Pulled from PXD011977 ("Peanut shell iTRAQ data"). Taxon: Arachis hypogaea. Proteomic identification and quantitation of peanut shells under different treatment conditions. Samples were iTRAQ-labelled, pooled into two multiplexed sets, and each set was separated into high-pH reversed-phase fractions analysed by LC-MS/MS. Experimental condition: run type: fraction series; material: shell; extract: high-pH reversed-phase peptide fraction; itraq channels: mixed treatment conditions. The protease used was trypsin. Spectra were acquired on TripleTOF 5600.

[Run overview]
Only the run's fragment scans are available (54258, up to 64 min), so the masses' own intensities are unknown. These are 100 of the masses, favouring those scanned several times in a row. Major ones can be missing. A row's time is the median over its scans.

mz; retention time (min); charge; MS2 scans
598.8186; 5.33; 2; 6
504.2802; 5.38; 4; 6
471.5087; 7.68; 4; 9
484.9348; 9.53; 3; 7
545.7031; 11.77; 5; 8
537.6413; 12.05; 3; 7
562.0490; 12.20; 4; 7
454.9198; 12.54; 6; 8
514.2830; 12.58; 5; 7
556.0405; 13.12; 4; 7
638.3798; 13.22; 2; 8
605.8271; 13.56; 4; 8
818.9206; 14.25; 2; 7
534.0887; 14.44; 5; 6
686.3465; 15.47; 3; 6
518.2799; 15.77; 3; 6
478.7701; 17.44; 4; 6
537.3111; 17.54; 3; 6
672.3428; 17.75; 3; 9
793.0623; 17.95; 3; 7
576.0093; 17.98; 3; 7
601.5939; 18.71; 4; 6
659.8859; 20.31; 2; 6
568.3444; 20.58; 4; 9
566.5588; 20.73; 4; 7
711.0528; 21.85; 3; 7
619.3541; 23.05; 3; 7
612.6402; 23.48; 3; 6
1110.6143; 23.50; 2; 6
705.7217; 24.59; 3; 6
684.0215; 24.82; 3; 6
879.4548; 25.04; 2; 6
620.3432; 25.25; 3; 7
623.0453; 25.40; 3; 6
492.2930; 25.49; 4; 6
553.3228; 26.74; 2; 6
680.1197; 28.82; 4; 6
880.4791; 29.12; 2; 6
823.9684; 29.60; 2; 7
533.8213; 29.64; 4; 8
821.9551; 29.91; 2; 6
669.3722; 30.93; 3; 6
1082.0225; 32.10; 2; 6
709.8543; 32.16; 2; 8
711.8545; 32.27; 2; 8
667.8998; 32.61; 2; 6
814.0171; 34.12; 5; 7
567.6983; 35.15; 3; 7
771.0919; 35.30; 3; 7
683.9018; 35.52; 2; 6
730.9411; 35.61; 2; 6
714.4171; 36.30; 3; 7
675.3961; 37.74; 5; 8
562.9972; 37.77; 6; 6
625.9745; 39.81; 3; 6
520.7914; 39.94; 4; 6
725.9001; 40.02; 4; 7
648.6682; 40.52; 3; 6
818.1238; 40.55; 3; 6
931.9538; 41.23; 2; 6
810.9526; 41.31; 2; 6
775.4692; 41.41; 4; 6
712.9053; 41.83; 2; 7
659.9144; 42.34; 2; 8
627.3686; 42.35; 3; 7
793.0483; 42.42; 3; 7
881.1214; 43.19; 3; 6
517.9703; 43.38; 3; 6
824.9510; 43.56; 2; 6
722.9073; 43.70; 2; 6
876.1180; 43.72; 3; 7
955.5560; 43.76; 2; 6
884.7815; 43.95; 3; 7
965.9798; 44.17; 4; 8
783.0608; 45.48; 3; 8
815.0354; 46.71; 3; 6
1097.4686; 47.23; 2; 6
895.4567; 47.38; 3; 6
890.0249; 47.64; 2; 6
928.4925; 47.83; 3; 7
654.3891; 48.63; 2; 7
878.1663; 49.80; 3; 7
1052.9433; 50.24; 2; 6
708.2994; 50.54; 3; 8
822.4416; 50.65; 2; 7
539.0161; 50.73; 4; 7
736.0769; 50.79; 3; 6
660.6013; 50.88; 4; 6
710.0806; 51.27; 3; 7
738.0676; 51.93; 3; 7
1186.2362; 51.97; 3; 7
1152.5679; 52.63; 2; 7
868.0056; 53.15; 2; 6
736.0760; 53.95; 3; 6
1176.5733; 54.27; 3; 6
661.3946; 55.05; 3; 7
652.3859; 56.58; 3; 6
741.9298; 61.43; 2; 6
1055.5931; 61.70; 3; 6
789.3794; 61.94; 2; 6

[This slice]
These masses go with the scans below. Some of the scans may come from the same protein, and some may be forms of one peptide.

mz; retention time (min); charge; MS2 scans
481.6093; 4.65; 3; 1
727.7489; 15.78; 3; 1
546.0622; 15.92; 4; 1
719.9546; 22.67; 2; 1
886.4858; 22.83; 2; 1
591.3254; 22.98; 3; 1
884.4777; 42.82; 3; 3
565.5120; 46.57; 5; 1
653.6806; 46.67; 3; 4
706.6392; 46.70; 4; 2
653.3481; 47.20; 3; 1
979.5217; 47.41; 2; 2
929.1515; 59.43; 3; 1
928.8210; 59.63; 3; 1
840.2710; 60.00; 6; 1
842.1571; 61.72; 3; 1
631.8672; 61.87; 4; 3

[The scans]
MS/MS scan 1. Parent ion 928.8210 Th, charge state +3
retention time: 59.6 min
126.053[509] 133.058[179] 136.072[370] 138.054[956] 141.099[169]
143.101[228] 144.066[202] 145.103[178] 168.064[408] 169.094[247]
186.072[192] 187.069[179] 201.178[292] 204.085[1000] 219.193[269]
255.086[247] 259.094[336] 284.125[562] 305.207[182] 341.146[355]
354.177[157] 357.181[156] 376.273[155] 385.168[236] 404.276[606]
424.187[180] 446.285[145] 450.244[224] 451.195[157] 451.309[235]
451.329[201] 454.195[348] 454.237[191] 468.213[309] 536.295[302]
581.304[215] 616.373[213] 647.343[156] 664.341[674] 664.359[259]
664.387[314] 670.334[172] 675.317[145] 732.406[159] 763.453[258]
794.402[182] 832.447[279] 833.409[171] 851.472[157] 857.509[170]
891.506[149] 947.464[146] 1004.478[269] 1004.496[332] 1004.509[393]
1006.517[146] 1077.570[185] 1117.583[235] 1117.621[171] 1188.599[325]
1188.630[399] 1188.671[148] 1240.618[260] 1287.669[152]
Annotation:
616.373 y6
763.453 y7
891.506 y8
1006.517 y9
1077.570 y10
404.276 b1
1287.669 y12-H2O
Call: (+304.21)-VPNQLYLTMDDLADQFGIGTLR
Estimated confidence: 90%
Other contenders: none
Protein: Sulfite reductase [ferredoxin], chloroplastic (Ahy_B03g067018, A0A445A5G2)

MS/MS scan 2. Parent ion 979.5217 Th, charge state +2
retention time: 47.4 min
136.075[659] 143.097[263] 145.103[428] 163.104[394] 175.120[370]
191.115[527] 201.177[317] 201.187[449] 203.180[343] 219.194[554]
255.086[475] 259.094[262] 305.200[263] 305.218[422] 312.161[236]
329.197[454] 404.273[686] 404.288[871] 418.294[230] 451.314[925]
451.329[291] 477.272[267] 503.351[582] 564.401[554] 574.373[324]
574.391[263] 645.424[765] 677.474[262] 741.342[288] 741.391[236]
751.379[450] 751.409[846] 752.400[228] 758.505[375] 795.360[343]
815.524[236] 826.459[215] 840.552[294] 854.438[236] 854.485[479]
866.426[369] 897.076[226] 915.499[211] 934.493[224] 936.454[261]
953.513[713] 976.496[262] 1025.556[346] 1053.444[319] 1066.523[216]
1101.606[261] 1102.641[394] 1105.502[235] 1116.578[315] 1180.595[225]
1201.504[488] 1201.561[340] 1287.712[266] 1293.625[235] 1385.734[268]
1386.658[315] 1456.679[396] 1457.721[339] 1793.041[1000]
Annotation:
175.120 y1
329.197 y3
751.379 y7
404.288 b1
503.351 b2
574.391 b3
645.424 b4
758.505 b5
815.524 b6
312.161 y3-NH3
136.075 Y immonium
Call: (+304.21)-VVAALGYDNGFFAPGR
Estimated confidence: 98%
Other contenders: none
Protein: Beta-glucosidase (Ahy_B05g075276, A0A444Z0X0)

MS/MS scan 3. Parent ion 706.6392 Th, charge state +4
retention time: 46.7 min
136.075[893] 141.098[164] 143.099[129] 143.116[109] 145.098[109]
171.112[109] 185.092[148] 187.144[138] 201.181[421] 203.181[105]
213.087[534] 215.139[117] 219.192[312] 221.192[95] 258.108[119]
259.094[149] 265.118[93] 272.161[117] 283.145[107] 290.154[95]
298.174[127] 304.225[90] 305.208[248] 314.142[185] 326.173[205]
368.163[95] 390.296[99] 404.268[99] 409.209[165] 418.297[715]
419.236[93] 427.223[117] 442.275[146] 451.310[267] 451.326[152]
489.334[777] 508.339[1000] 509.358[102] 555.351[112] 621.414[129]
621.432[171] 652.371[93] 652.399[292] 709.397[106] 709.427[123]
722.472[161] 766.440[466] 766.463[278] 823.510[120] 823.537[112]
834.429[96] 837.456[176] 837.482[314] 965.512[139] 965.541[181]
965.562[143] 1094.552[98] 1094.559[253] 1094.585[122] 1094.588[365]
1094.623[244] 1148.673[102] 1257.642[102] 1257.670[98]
Annotation:
451.310 y1
508.339 y2
621.432 y3
722.472 y4
823.510 y5
1148.673 y8
418.297 b1
489.334 b2
652.399 b3
709.427 b4
766.440 b5
837.482 b6
965.541 b7
1094.585 b8
1257.642 b9
390.296 a1
143.116 internal GI-CO
171.112 internal GI
185.092 internal PD-CO
187.144 internal IT-CO
213.087 internal PD
215.139 internal IT
258.108 internal QE
272.161 internal GIT
326.173 internal PDL
368.163 internal YFG
136.075 Y immonium
Call: (+304.21)-LAYGGAQEYFGITPDLTTLGK(+304.21)
Estimated confidence: 99%
Other contenders: none
Protein: glutamate-1-semialdehyde 2,1-aminomutase (Ahy_A03g016588, A0A445E3R9)

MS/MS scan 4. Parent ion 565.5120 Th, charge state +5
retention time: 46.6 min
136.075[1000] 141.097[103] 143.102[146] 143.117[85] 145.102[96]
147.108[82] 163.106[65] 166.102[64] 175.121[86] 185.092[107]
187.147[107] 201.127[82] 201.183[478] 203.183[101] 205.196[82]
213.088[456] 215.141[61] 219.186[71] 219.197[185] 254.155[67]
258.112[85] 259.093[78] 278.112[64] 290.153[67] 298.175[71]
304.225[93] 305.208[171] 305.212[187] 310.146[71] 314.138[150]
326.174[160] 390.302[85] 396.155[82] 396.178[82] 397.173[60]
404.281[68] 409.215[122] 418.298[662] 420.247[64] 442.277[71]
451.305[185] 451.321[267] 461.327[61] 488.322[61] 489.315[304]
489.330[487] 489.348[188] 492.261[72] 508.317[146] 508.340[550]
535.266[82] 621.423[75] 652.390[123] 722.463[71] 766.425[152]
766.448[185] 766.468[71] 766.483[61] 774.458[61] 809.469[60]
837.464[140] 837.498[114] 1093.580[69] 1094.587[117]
Same neutral mass as scan 3, at another charge and at about the same time. Shared peaks include scan 3's b3, b5, b6, b8, y1, y2, y3 and y4.
Annotation:
451.321 y1
508.340 y2
621.423 y3
722.463 y4
418.298 b1
489.330 b2
652.390 b3
766.448 b5
837.464 b6
1094.587 b8
390.302 a1
278.112 internal YGG
136.075 Y immonium
305.212 intact tag
Call: (+304.21)-LAYGGAQEYFGITPDLTTLGK(+304.21)
Estimated confidence: 99%
Other contenders: none
Protein: glutamate-1-semialdehyde 2,1-aminomutase (Ahy_A03g016588, A0A445E3R9)

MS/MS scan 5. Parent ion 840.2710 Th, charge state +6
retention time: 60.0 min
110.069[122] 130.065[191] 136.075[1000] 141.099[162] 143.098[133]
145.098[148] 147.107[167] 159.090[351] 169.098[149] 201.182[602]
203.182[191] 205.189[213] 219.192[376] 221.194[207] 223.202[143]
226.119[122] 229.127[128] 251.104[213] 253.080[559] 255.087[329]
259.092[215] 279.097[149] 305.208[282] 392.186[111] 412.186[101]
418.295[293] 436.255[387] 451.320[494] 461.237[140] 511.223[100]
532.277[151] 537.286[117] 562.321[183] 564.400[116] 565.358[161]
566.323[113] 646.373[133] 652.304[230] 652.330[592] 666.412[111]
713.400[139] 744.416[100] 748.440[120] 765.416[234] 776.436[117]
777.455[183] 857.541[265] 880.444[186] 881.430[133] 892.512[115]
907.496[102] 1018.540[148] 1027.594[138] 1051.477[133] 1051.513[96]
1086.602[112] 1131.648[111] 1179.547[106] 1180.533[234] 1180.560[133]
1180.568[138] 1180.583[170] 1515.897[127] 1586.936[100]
Annotation:
451.320 y1
1515.897 y8
1586.936 y9
436.255 b1
652.330 b3
765.416 b4
880.444 b5
1051.513 b7
226.119 internal GPA
392.186 internal YID
110.069 H immonium
136.075 Y immonium
159.090 W immonium
Call: (+304.21)-MTDIDGNEYIDYVGSWGPAIIGHADDQVLAALSETMK(+304.21)K(+304.21)
Estimated confidence: 60%
Other contenders: none
Protein: glutamate-1-semialdehyde 2,1-aminomutase (Ahy_A03g016588, A0A445E3R9), if the peptide is right

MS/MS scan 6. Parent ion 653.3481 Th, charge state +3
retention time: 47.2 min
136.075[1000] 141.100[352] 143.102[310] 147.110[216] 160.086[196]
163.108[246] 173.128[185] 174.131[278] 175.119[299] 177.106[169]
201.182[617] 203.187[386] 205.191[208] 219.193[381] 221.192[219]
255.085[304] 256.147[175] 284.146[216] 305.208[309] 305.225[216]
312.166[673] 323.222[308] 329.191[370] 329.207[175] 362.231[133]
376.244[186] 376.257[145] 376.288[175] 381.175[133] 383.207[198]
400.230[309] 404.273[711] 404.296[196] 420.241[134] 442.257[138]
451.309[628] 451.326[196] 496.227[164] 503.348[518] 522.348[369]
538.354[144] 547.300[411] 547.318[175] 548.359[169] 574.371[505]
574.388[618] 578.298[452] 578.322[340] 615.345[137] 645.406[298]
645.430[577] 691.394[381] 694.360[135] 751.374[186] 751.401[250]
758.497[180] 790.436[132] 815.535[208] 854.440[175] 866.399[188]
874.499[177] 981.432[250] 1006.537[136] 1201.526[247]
Same neutral mass as scan 2, in a different charge state and at about the same time. Recurring here: scan 2's b2, b3, b4, b5, b6, y1 and y3.
Annotation:
175.119 y1
329.191 y3
400.230 y4
547.300 y5
694.360 y6
751.401 y7
404.273 b1
503.348 b2
574.388 b3
645.430 b4
758.497 b5
815.535 b6
312.166 y3-NH3
383.207 y4-NH3
376.288 a1
136.075 Y immonium
Call: (+304.21)-VVAALGYDNGFFAPGR
Estimated confidence: 99%
Other contenders: none
Protein: Beta-glucosidase (Ahy_B05g075276, A0A444Z0X0)

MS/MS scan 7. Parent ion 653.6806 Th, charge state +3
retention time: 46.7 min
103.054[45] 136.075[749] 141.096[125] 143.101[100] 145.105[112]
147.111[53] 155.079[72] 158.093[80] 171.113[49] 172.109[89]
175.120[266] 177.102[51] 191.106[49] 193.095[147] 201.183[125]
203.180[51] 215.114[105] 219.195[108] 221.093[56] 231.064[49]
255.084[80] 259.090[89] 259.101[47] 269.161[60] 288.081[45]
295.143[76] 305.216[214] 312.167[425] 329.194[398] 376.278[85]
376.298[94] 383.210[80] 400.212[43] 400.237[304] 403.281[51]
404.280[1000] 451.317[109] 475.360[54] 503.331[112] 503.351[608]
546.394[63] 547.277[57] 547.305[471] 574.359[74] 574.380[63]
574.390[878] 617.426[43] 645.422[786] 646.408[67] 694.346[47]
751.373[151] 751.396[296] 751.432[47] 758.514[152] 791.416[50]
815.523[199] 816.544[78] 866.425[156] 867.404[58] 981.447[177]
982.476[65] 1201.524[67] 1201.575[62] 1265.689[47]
Relative to scan 2, the neutral mass is about 0.99 Da heavier. The peaks in common include scan 2's b2, b3, b4, b5, b6, y1, y3 and y7.
Annotation:
175.120 y1
329.194 y3
400.237 y4
547.305 y5
751.396 y7
866.425 y8
981.447 y9
1201.524 y11
404.280 b1
503.351 b2
574.390 b3
645.422 b4
758.514 b5
815.523 b6
1265.689 b10
158.093 y1-NH3
215.114 y2-NH3
312.167 y3-NH3
383.210 y4-NH3
475.360 a2
546.394 a3
171.113 internal VA
221.093 internal GY
231.064 internal DN(+0.98)
295.143 internal FF
136.075 Y immonium
305.216 intact tag
Call: (+304.21)-VVAALGYDN(+0.98)GFFAPGR
Estimated confidence: 99%
Other contenders: none
Protein: Beta-glucosidase (Ahy_B05g075276, A0A444Z0X0)

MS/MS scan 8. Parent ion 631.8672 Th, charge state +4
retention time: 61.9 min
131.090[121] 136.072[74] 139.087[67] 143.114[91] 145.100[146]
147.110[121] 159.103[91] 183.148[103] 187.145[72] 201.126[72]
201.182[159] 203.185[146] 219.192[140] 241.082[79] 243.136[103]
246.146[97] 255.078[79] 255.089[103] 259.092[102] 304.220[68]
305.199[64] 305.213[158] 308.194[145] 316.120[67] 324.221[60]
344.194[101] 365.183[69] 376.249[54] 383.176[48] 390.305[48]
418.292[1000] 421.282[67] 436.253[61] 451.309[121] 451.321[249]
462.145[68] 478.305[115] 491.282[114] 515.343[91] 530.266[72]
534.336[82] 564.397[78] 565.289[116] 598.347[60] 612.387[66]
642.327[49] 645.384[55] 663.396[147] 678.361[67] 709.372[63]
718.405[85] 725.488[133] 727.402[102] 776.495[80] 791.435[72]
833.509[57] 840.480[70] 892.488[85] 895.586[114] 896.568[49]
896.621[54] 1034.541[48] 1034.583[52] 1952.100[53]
Annotation:
451.321 y1
598.347 y2
727.402 y3
840.480 y4
418.292 b1
515.343 b2
725.488 b4
895.586 b6
663.396 y3-CH4SO
709.372 y3-H2O
390.305 a1
308.194 internal PPI
421.282 internal PPII
305.213 intact tag
Call: (+304.21)-IPPIIGLLEEGFTIEM(+15.99)K(+304.21)
Estimated confidence: 99%
Other contenders: none
Protein: Uncharacterized protein (Ahy_A05g023369, A0A445D3G2)

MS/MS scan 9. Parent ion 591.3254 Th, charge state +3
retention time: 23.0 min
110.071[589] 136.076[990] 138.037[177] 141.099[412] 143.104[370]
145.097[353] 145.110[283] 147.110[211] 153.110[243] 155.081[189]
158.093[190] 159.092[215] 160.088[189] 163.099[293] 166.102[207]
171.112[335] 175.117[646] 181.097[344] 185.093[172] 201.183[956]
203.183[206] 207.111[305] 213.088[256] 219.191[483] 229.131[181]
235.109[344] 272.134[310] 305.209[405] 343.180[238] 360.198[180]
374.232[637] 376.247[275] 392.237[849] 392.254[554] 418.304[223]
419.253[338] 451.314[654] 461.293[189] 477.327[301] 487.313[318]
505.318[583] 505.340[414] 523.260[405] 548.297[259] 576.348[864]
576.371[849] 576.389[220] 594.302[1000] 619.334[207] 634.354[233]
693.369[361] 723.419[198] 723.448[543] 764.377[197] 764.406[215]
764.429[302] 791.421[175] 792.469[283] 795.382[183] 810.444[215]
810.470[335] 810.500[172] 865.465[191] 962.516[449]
Annotation:
175.117 y1
360.198 y3
523.260 y4
594.302 y5
693.369 y6
764.406 y7
865.465 y8
962.516 y9
576.371 b3
723.448 b4
810.470 b5
158.093 y1-NH3
272.134 y2-NH3
487.313 b2-H2O
792.469 b5-H2O
477.327 a2
136.076 Y immonium
Call: (+304.21)-SIAFSPTAVAYANR
Estimated confidence: 99%
Other contenders: none
Protein: RNA polymerase II-associated protein (DS421_19g651050, A0A6B9V986)

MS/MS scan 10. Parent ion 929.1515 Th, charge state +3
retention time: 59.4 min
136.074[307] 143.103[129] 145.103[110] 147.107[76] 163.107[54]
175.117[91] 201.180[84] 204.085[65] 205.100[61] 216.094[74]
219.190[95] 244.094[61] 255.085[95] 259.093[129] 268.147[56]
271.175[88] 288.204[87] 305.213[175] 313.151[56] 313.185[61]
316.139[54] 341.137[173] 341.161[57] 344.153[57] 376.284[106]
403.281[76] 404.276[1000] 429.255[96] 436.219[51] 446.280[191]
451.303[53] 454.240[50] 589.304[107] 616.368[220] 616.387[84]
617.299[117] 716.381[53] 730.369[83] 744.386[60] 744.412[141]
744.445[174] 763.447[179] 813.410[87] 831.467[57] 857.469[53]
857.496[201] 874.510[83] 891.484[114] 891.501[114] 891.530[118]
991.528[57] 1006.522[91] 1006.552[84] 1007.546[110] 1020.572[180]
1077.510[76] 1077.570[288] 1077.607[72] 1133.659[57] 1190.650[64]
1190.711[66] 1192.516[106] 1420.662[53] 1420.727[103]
Compared with scan 1, the neutral mass is about 0.99 Da heavier. The peaks in common include scan 1's b1, y6, y7, y8, y9 and y10.
Annotation:
175.117 y1
288.204 y2
446.280 y4
616.387 y6
763.447 y7
891.501 y8
1006.522 y9
1077.570 y10
1190.650 y11
1420.727 y13
404.276 b1
616.368 b3
744.412 b4
857.496 b5
1020.572 b6
1133.659 b7
271.175 y2-NH3
376.284 a1
244.094 internal N(+0.98)Q
136.074 Y immonium
305.213 intact tag
Call: (+304.21)-VPN(+0.98)QLYLTMDDLADQFGIGTLR
Estimated confidence: 95%
Other contenders: none
Protein: Sulfite reductase [ferredoxin], chloroplastic (Ahy_B03g067018, A0A445A5G2)

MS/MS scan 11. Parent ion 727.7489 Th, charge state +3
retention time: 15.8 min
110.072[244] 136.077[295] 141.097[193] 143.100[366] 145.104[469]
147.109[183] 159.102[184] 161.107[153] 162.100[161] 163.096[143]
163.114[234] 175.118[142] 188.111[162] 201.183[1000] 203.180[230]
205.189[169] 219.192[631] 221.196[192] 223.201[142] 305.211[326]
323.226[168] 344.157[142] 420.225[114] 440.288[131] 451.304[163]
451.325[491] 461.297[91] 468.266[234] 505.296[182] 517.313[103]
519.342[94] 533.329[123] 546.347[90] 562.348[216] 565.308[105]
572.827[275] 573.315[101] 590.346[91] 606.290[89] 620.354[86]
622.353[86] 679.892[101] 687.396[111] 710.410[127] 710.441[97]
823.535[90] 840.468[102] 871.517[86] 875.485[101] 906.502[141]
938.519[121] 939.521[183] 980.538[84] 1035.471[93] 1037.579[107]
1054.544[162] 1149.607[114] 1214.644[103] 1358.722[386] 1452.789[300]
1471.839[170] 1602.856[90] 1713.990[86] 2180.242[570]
Annotation:
451.325 y1
710.410 y3
938.519 y5
1037.579 y6
1713.990 y9
468.266 b1
572.827 b4^2+
622.353 b5^2+
1358.722 b6
1471.839 b7
1602.856 b8
562.348 y2-NH3
440.288 a1
136.077 Y immonium
305.211 intact tag
Call: (+304.21)-YK(+304.21)EDVDLMQK(+304.21)
Estimated confidence: 99%
Other contenders: none
Protein: Beta-glucosidase (Ahy_B05g075276, A0A444Z0X0)

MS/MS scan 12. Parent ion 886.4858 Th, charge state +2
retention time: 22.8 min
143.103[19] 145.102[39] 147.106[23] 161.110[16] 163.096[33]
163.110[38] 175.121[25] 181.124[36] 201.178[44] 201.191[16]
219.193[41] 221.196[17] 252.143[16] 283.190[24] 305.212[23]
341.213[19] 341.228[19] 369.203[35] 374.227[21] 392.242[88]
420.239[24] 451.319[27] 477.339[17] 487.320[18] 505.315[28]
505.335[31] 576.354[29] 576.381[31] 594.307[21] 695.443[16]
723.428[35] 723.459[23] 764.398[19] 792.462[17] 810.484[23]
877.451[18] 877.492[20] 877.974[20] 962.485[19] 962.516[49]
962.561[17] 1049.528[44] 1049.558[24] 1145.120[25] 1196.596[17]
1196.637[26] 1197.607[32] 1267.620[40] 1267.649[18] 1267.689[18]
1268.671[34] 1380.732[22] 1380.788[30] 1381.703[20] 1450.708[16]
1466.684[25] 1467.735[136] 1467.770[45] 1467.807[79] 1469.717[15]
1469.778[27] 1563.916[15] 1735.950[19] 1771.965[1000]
The same neutral mass as scan 9, at another charge and at about the same time. Recurring here: scan 9's y1, y5, y7 and y9.
Annotation:
175.121 y1
594.307 y5
764.398 y7
962.516 y9
1049.528 y10
1196.596 y11
1267.649 y12
1380.732 y13
392.242 b1
505.335 b2
576.354 b3
723.428 b4
487.320 b2-H2O
792.462 b5-H2O
477.339 a2
695.443 a4
877.492 p-H2O^2+
877.974 p-NH3^2+
1771.965 p
305.212 intact tag
Call: (+304.21)-SIAFSPTAVAYANR
Estimated confidence: 99%
Other contenders: none
Protein: RNA polymerase II-associated protein (DS421_19g651050, A0A6B9V986)

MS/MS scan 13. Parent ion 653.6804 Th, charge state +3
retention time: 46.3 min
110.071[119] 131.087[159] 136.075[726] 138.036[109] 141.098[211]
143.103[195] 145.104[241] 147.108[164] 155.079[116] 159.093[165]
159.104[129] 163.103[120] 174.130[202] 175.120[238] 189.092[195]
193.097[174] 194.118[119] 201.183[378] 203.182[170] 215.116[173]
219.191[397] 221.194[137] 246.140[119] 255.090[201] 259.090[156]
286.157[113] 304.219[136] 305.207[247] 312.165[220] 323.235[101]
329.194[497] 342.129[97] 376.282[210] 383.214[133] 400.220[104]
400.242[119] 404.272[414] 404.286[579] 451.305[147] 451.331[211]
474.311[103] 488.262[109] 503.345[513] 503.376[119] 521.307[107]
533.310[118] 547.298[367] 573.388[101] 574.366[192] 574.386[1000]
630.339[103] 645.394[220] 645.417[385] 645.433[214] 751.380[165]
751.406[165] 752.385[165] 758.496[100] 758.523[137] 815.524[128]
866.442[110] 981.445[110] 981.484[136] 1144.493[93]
The same precursor as scan 7 and at about the same time. The peaks in common include that scan's b4, b5, b6, y1, y3, y5, y7 and y9.
Annotation:
175.120 y1
329.194 y3
547.298 y5
751.380 y7
981.445 y9
1144.493 y10
404.286 b1
503.345 b2
574.386 b3
645.417 b4
758.496 b5
815.524 b6
215.116 y2-NH3
312.165 y3-NH3
376.282 a1
136.075 Y immonium
Call: (+304.21)-VVAALGYDN(+0.98)GFFAPGR
Estimated confidence: 90%
Other contenders: none
Protein: Beta-glucosidase (Ahy_B05g075276, A0A444Z0X0)

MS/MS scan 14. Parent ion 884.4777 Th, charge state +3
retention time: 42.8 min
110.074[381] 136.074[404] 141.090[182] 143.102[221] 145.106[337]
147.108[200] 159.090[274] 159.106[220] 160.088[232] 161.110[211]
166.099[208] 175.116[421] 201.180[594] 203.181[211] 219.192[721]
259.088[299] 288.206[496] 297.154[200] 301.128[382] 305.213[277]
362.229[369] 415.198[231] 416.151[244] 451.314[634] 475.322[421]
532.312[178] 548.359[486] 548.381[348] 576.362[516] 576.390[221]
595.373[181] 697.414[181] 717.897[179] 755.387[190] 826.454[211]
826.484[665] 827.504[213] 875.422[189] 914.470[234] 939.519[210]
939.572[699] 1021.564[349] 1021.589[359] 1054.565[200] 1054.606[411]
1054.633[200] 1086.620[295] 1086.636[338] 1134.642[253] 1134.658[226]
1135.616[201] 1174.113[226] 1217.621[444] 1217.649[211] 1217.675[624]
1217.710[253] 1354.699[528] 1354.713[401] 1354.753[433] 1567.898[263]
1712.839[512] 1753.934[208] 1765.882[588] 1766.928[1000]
Annotation:
175.116 y1
288.206 y2
826.484 y7
939.572 y8
1054.606 y9
1217.649 y10
1354.713 y11
362.229 b1
475.322 b2
576.362 b3
1021.564 b7
1134.642 b8
717.897 b10^2+
1712.839 b12
1174.113 b18-NH3^2+
548.381 a3
297.154 internal PQA
110.074 H immonium
136.074 Y immonium
305.213 intact tag
Call: (+304.21)-GITPYANLYHYDLPQALELR
Estimated confidence: 99%
Other contenders: none
Protein: Beta-glucosidase (Ahy_B05g075276, A0A444Z0X0)

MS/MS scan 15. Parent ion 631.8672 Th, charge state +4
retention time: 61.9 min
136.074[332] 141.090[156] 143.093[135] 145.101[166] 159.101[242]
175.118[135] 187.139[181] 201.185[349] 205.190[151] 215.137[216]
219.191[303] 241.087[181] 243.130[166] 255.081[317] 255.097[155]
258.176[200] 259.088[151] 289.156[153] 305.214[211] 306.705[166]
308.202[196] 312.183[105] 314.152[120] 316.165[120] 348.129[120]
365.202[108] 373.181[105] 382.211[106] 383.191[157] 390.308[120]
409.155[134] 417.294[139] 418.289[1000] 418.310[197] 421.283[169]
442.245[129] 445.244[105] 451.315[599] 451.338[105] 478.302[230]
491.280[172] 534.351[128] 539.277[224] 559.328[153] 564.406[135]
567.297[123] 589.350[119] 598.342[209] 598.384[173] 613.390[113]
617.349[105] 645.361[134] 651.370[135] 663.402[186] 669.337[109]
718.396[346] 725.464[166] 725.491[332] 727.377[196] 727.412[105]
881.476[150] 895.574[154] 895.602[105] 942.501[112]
Same precursor as scan 8 and at about the same time. The peaks in common include scan 8's b1, b4, b6, y1 and y2.
Annotation:
451.315 y1
598.342 y2
418.289 b1
725.491 b4
895.602 b6
534.351 y2-CH4SO
390.308 a1
Call: (+304.21)-IPPIIGLLEEGFTIEM(+15.99)K(+304.21)
Estimated confidence: 90%
Other contenders: none
Protein: Uncharacterized protein (Ahy_A05g023369, A0A445D3G2)

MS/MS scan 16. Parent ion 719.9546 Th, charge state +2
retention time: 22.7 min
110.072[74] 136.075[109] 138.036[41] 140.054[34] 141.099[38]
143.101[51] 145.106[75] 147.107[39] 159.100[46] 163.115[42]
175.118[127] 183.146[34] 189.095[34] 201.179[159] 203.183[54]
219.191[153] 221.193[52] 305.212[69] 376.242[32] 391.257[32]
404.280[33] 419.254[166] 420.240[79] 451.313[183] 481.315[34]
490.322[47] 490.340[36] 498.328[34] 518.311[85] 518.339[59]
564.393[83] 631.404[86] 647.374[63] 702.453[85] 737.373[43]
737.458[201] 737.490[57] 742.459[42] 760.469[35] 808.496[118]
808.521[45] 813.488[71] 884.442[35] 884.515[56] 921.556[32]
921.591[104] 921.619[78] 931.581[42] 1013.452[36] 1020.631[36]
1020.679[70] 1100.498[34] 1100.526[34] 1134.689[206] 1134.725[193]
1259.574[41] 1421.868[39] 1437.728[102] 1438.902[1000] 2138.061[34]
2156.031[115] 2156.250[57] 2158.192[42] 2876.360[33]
Annotation:
175.118 y1
498.328 y4
737.458 y7
808.496 y8
921.591 y9
1020.631 y10
419.254 b1
518.311 b2
631.404 b3
702.453 b4
481.315 y4-NH3
1134.689 b9-NH3
391.257 a1
490.322 a2
1438.902 p
305.212 intact tag
Call: (+304.21)-NVLAPAAPILR
Estimated confidence: 99%
Other contenders: none
Protein: Sulfite reductase [ferredoxin], chloroplastic (Ahy_B03g067018, A0A445A5G2)

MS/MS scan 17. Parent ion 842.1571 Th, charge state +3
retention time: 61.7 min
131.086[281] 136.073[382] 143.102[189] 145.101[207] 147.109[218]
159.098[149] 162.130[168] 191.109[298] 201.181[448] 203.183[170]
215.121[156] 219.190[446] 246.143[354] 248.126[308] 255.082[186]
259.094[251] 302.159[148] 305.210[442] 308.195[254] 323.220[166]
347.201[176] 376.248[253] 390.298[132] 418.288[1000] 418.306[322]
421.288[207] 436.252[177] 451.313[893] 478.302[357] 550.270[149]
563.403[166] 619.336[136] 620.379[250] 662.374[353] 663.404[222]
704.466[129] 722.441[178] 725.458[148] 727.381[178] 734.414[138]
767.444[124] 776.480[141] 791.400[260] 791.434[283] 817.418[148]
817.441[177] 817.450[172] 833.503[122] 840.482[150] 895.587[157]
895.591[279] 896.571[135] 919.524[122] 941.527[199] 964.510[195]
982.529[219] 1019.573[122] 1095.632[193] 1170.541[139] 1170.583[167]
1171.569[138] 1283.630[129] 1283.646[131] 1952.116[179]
The same neutral mass as scan 8, in a different charge state and at about the same time. Shared peaks include scan 8's b6, y1 and y4.
Annotation:
451.313 y1
840.482 y4
941.527 y5
895.591 b6
776.480 y4-CH4SO
390.298 a1
305.210 intact tag
Call: (+304.21)-IPPIIGLLEEGFTIEM(+15.99)K(+304.21)
Estimated confidence: 90%
Other contenders: none
Protein: Uncharacterized protein (Ahy_A05g023369, A0A445D3G2)

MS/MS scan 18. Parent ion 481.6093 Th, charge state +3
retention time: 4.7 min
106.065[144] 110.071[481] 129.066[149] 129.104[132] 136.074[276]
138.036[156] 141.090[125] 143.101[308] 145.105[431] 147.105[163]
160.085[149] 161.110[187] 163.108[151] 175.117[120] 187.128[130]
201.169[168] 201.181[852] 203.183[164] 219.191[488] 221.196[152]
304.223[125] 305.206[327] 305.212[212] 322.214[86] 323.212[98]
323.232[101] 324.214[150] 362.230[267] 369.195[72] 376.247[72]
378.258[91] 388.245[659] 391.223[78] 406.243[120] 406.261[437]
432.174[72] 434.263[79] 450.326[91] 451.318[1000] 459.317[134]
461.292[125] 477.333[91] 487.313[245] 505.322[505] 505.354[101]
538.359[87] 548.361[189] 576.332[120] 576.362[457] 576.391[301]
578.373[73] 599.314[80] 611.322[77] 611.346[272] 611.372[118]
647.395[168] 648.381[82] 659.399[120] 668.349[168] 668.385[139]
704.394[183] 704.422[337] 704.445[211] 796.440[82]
Annotation:
451.318 y1
611.346 y2
796.440 y5
406.261 b1
505.322 b2
576.362 b3
647.395 b4
704.422 b5
487.313 b2-H2O
477.333 a2
548.361 a3
305.212 intact tag
Call: (+304.21)-TVAAGAGC(+57.02)K(+304.21)
Estimated confidence: 99%
Other contenders: none
Protein: Type 4 metallothionein (MT4a, Q0Q0Q9)

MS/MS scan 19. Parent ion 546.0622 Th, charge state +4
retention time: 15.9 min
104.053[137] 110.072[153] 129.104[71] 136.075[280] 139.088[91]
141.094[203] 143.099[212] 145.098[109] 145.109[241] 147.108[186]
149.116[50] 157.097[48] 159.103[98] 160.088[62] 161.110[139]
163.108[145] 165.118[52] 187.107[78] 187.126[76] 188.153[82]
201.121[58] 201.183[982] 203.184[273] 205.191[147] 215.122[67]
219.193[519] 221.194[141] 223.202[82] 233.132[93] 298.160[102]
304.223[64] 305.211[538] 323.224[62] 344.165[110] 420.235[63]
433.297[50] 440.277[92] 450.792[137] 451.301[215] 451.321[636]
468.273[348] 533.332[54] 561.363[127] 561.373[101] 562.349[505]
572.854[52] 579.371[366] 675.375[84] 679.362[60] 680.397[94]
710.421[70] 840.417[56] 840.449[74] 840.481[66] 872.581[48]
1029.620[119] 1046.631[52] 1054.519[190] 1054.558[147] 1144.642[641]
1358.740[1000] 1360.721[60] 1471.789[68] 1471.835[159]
The same neutral mass as scan 11, in a different charge state and at about the same time. The peaks in common include scan 11's b1, b6, b7, y1 and y3.
Annotation:
451.321 y1
579.371 y2
710.421 y3
468.273 b1
450.792 b2^2+
1029.620 b3
1144.642 b4
1358.740 b6
1471.835 b7
561.363 y2-H2O
562.349 y2-NH3
440.277 a1
872.581 a2
104.053 M immonium
136.075 Y immonium
305.211 intact tag
Call: (+304.21)-YK(+304.21)EDVDLMQK(+304.21)
Estimated confidence: 99%
Other contenders: none
Protein: Beta-glucosidase (Ahy_B05g075276, A0A444Z0X0)

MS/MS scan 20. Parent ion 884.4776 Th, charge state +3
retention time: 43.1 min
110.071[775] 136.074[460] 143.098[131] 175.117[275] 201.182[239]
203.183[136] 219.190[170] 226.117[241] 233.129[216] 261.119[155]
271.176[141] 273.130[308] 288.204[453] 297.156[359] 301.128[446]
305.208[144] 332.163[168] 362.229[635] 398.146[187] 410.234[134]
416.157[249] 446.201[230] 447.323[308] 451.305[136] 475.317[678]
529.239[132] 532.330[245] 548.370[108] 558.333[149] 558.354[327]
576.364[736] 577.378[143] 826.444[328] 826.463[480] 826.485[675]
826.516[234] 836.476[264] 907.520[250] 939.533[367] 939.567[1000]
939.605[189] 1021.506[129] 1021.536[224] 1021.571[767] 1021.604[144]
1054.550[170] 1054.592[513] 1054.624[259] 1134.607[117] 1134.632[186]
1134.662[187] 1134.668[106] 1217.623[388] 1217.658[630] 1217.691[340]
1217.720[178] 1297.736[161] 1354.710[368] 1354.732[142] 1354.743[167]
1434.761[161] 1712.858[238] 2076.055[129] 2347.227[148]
Same precursor as scan 14 and at about the same time. Recurring here: that scan's b12, y1, y2, y7, y8, y9, y10 and y11.
Annotation:
175.117 y1
288.204 y2
826.485 y7
939.567 y8
1054.592 y9
1217.658 y10
1354.710 y11
2076.055 y17
362.229 b1
475.317 b2
576.364 b3
836.476 b5
907.520 b6
1021.571 b7
1134.632 b8
1434.761 b10
1712.858 b12
271.176 y2-NH3
558.354 b3-H2O
2347.227 b18-NH3
447.323 a2
548.370 a3
226.117 internal PQ
297.156 internal PQA
301.128 internal YH
332.163 internal PYA
416.157 internal HYD
446.201 internal PYAN
529.239 internal HYDL
110.071 H immonium
136.074 Y immonium
Call: (+304.21)-GITPYANLYHYDLPQALELR
Estimated confidence: 99%
Other contenders: none
Protein: Beta-glucosidase (Ahy_B05g075276, A0A444Z0X0)

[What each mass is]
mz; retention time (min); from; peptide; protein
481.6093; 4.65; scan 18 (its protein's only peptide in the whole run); (+304.21)-TVAAGAGC(+57.02)K(+304.21); MT4a (rests on one peptide)
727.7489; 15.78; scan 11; (+304.21)-YK(+304.21)EDVDLMQK(+304.21); Beta-glucosidase (A0A444Z0X0)
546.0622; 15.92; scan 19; (+304.21)-YK(+304.21)EDVDLMQK(+304.21); Beta-glucosidase (A0A444Z0X0)
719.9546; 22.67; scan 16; (+304.21)-NVLAPAAPILR; Sulfite reductase [ferredoxin], chloroplastic (A0A445A5G2)
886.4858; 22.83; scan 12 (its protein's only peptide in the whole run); (+304.21)-SIAFSPTAVAYANR; RNA polymerase II-associated protein (A0A6B9V986) (rests on one peptide)
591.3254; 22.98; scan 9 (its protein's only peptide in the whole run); (+304.21)-SIAFSPTAVAYANR; RNA polymerase II-associated protein (A0A6B9V986) (rests on one peptide)
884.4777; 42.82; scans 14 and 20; (+304.21)-GITPYANLYHYDLPQALELR; Beta-glucosidase (A0A444Z0X0)
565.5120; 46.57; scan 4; (+304.21)-LAYGGAQEYFGITPDLTTLGK(+304.21); glutamate-1-semialdehyde 2,1-aminomutase (A0A445E3R9)
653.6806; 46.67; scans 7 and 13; (+304.21)-VVAALGYDN(+0.98)GFFAPGR; Beta-glucosidase (A0A444Z0X0)
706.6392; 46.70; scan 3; (+304.21)-LAYGGAQEYFGITPDLTTLGK(+304.21); glutamate-1-semialdehyde 2,1-aminomutase (A0A445E3R9)
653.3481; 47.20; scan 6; (+304.21)-VVAALGYDNGFFAPGR; Beta-glucosidase (A0A444Z0X0)
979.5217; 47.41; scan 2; (+304.21)-VVAALGYDNGFFAPGR; Beta-glucosidase (A0A444Z0X0)
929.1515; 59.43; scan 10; (+304.21)-VPN(+0.98)QLYLTMDDLADQFGIGTLR; Sulfite reductase [ferredoxin], chloroplastic (A0A445A5G2)
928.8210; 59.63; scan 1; (+304.21)-VPNQLYLTMDDLADQFGIGTLR; Sulfite reductase [ferredoxin], chloroplastic (A0A445A5G2)
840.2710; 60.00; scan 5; (+304.21)-MTDIDGNEYIDYVGSWGPAIIGHADDQVLAALSETMK(+304.21)K(+304.21) (uncertain); glutamate-1-semialdehyde 2,1-aminomutase (A0A445E3R9), if the peptide is right
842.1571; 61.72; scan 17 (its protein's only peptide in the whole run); (+304.21)-IPPIIGLLEEGFTIEM(+15.99)K(+304.21); Uncharacterized protein (A0A445D3G2) (rests on one peptide)
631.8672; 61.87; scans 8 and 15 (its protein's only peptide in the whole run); (+304.21)-IPPIIGLLEEGFTIEM(+15.99)K(+304.21); Uncharacterized protein (A0A445D3G2) (rests on one peptide)

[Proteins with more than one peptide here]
- Scans 1, 10 and 16: 2 peptides of Sulfite reductase [ferredoxin], chloroplastic (Ahy_B03g067018, A0A445A5G2). These scans cover residues 137-158 and 199-209 of its 688 residues.
- Scans 2, 6, 7, 11, 13, 14, 19 and 20: 3 peptides of Beta-glucosidase (Ahy_B05g075276, A0A444Z0X0). These scans cover residues 104-113, 155-174 and 213-228 of its 518 residues.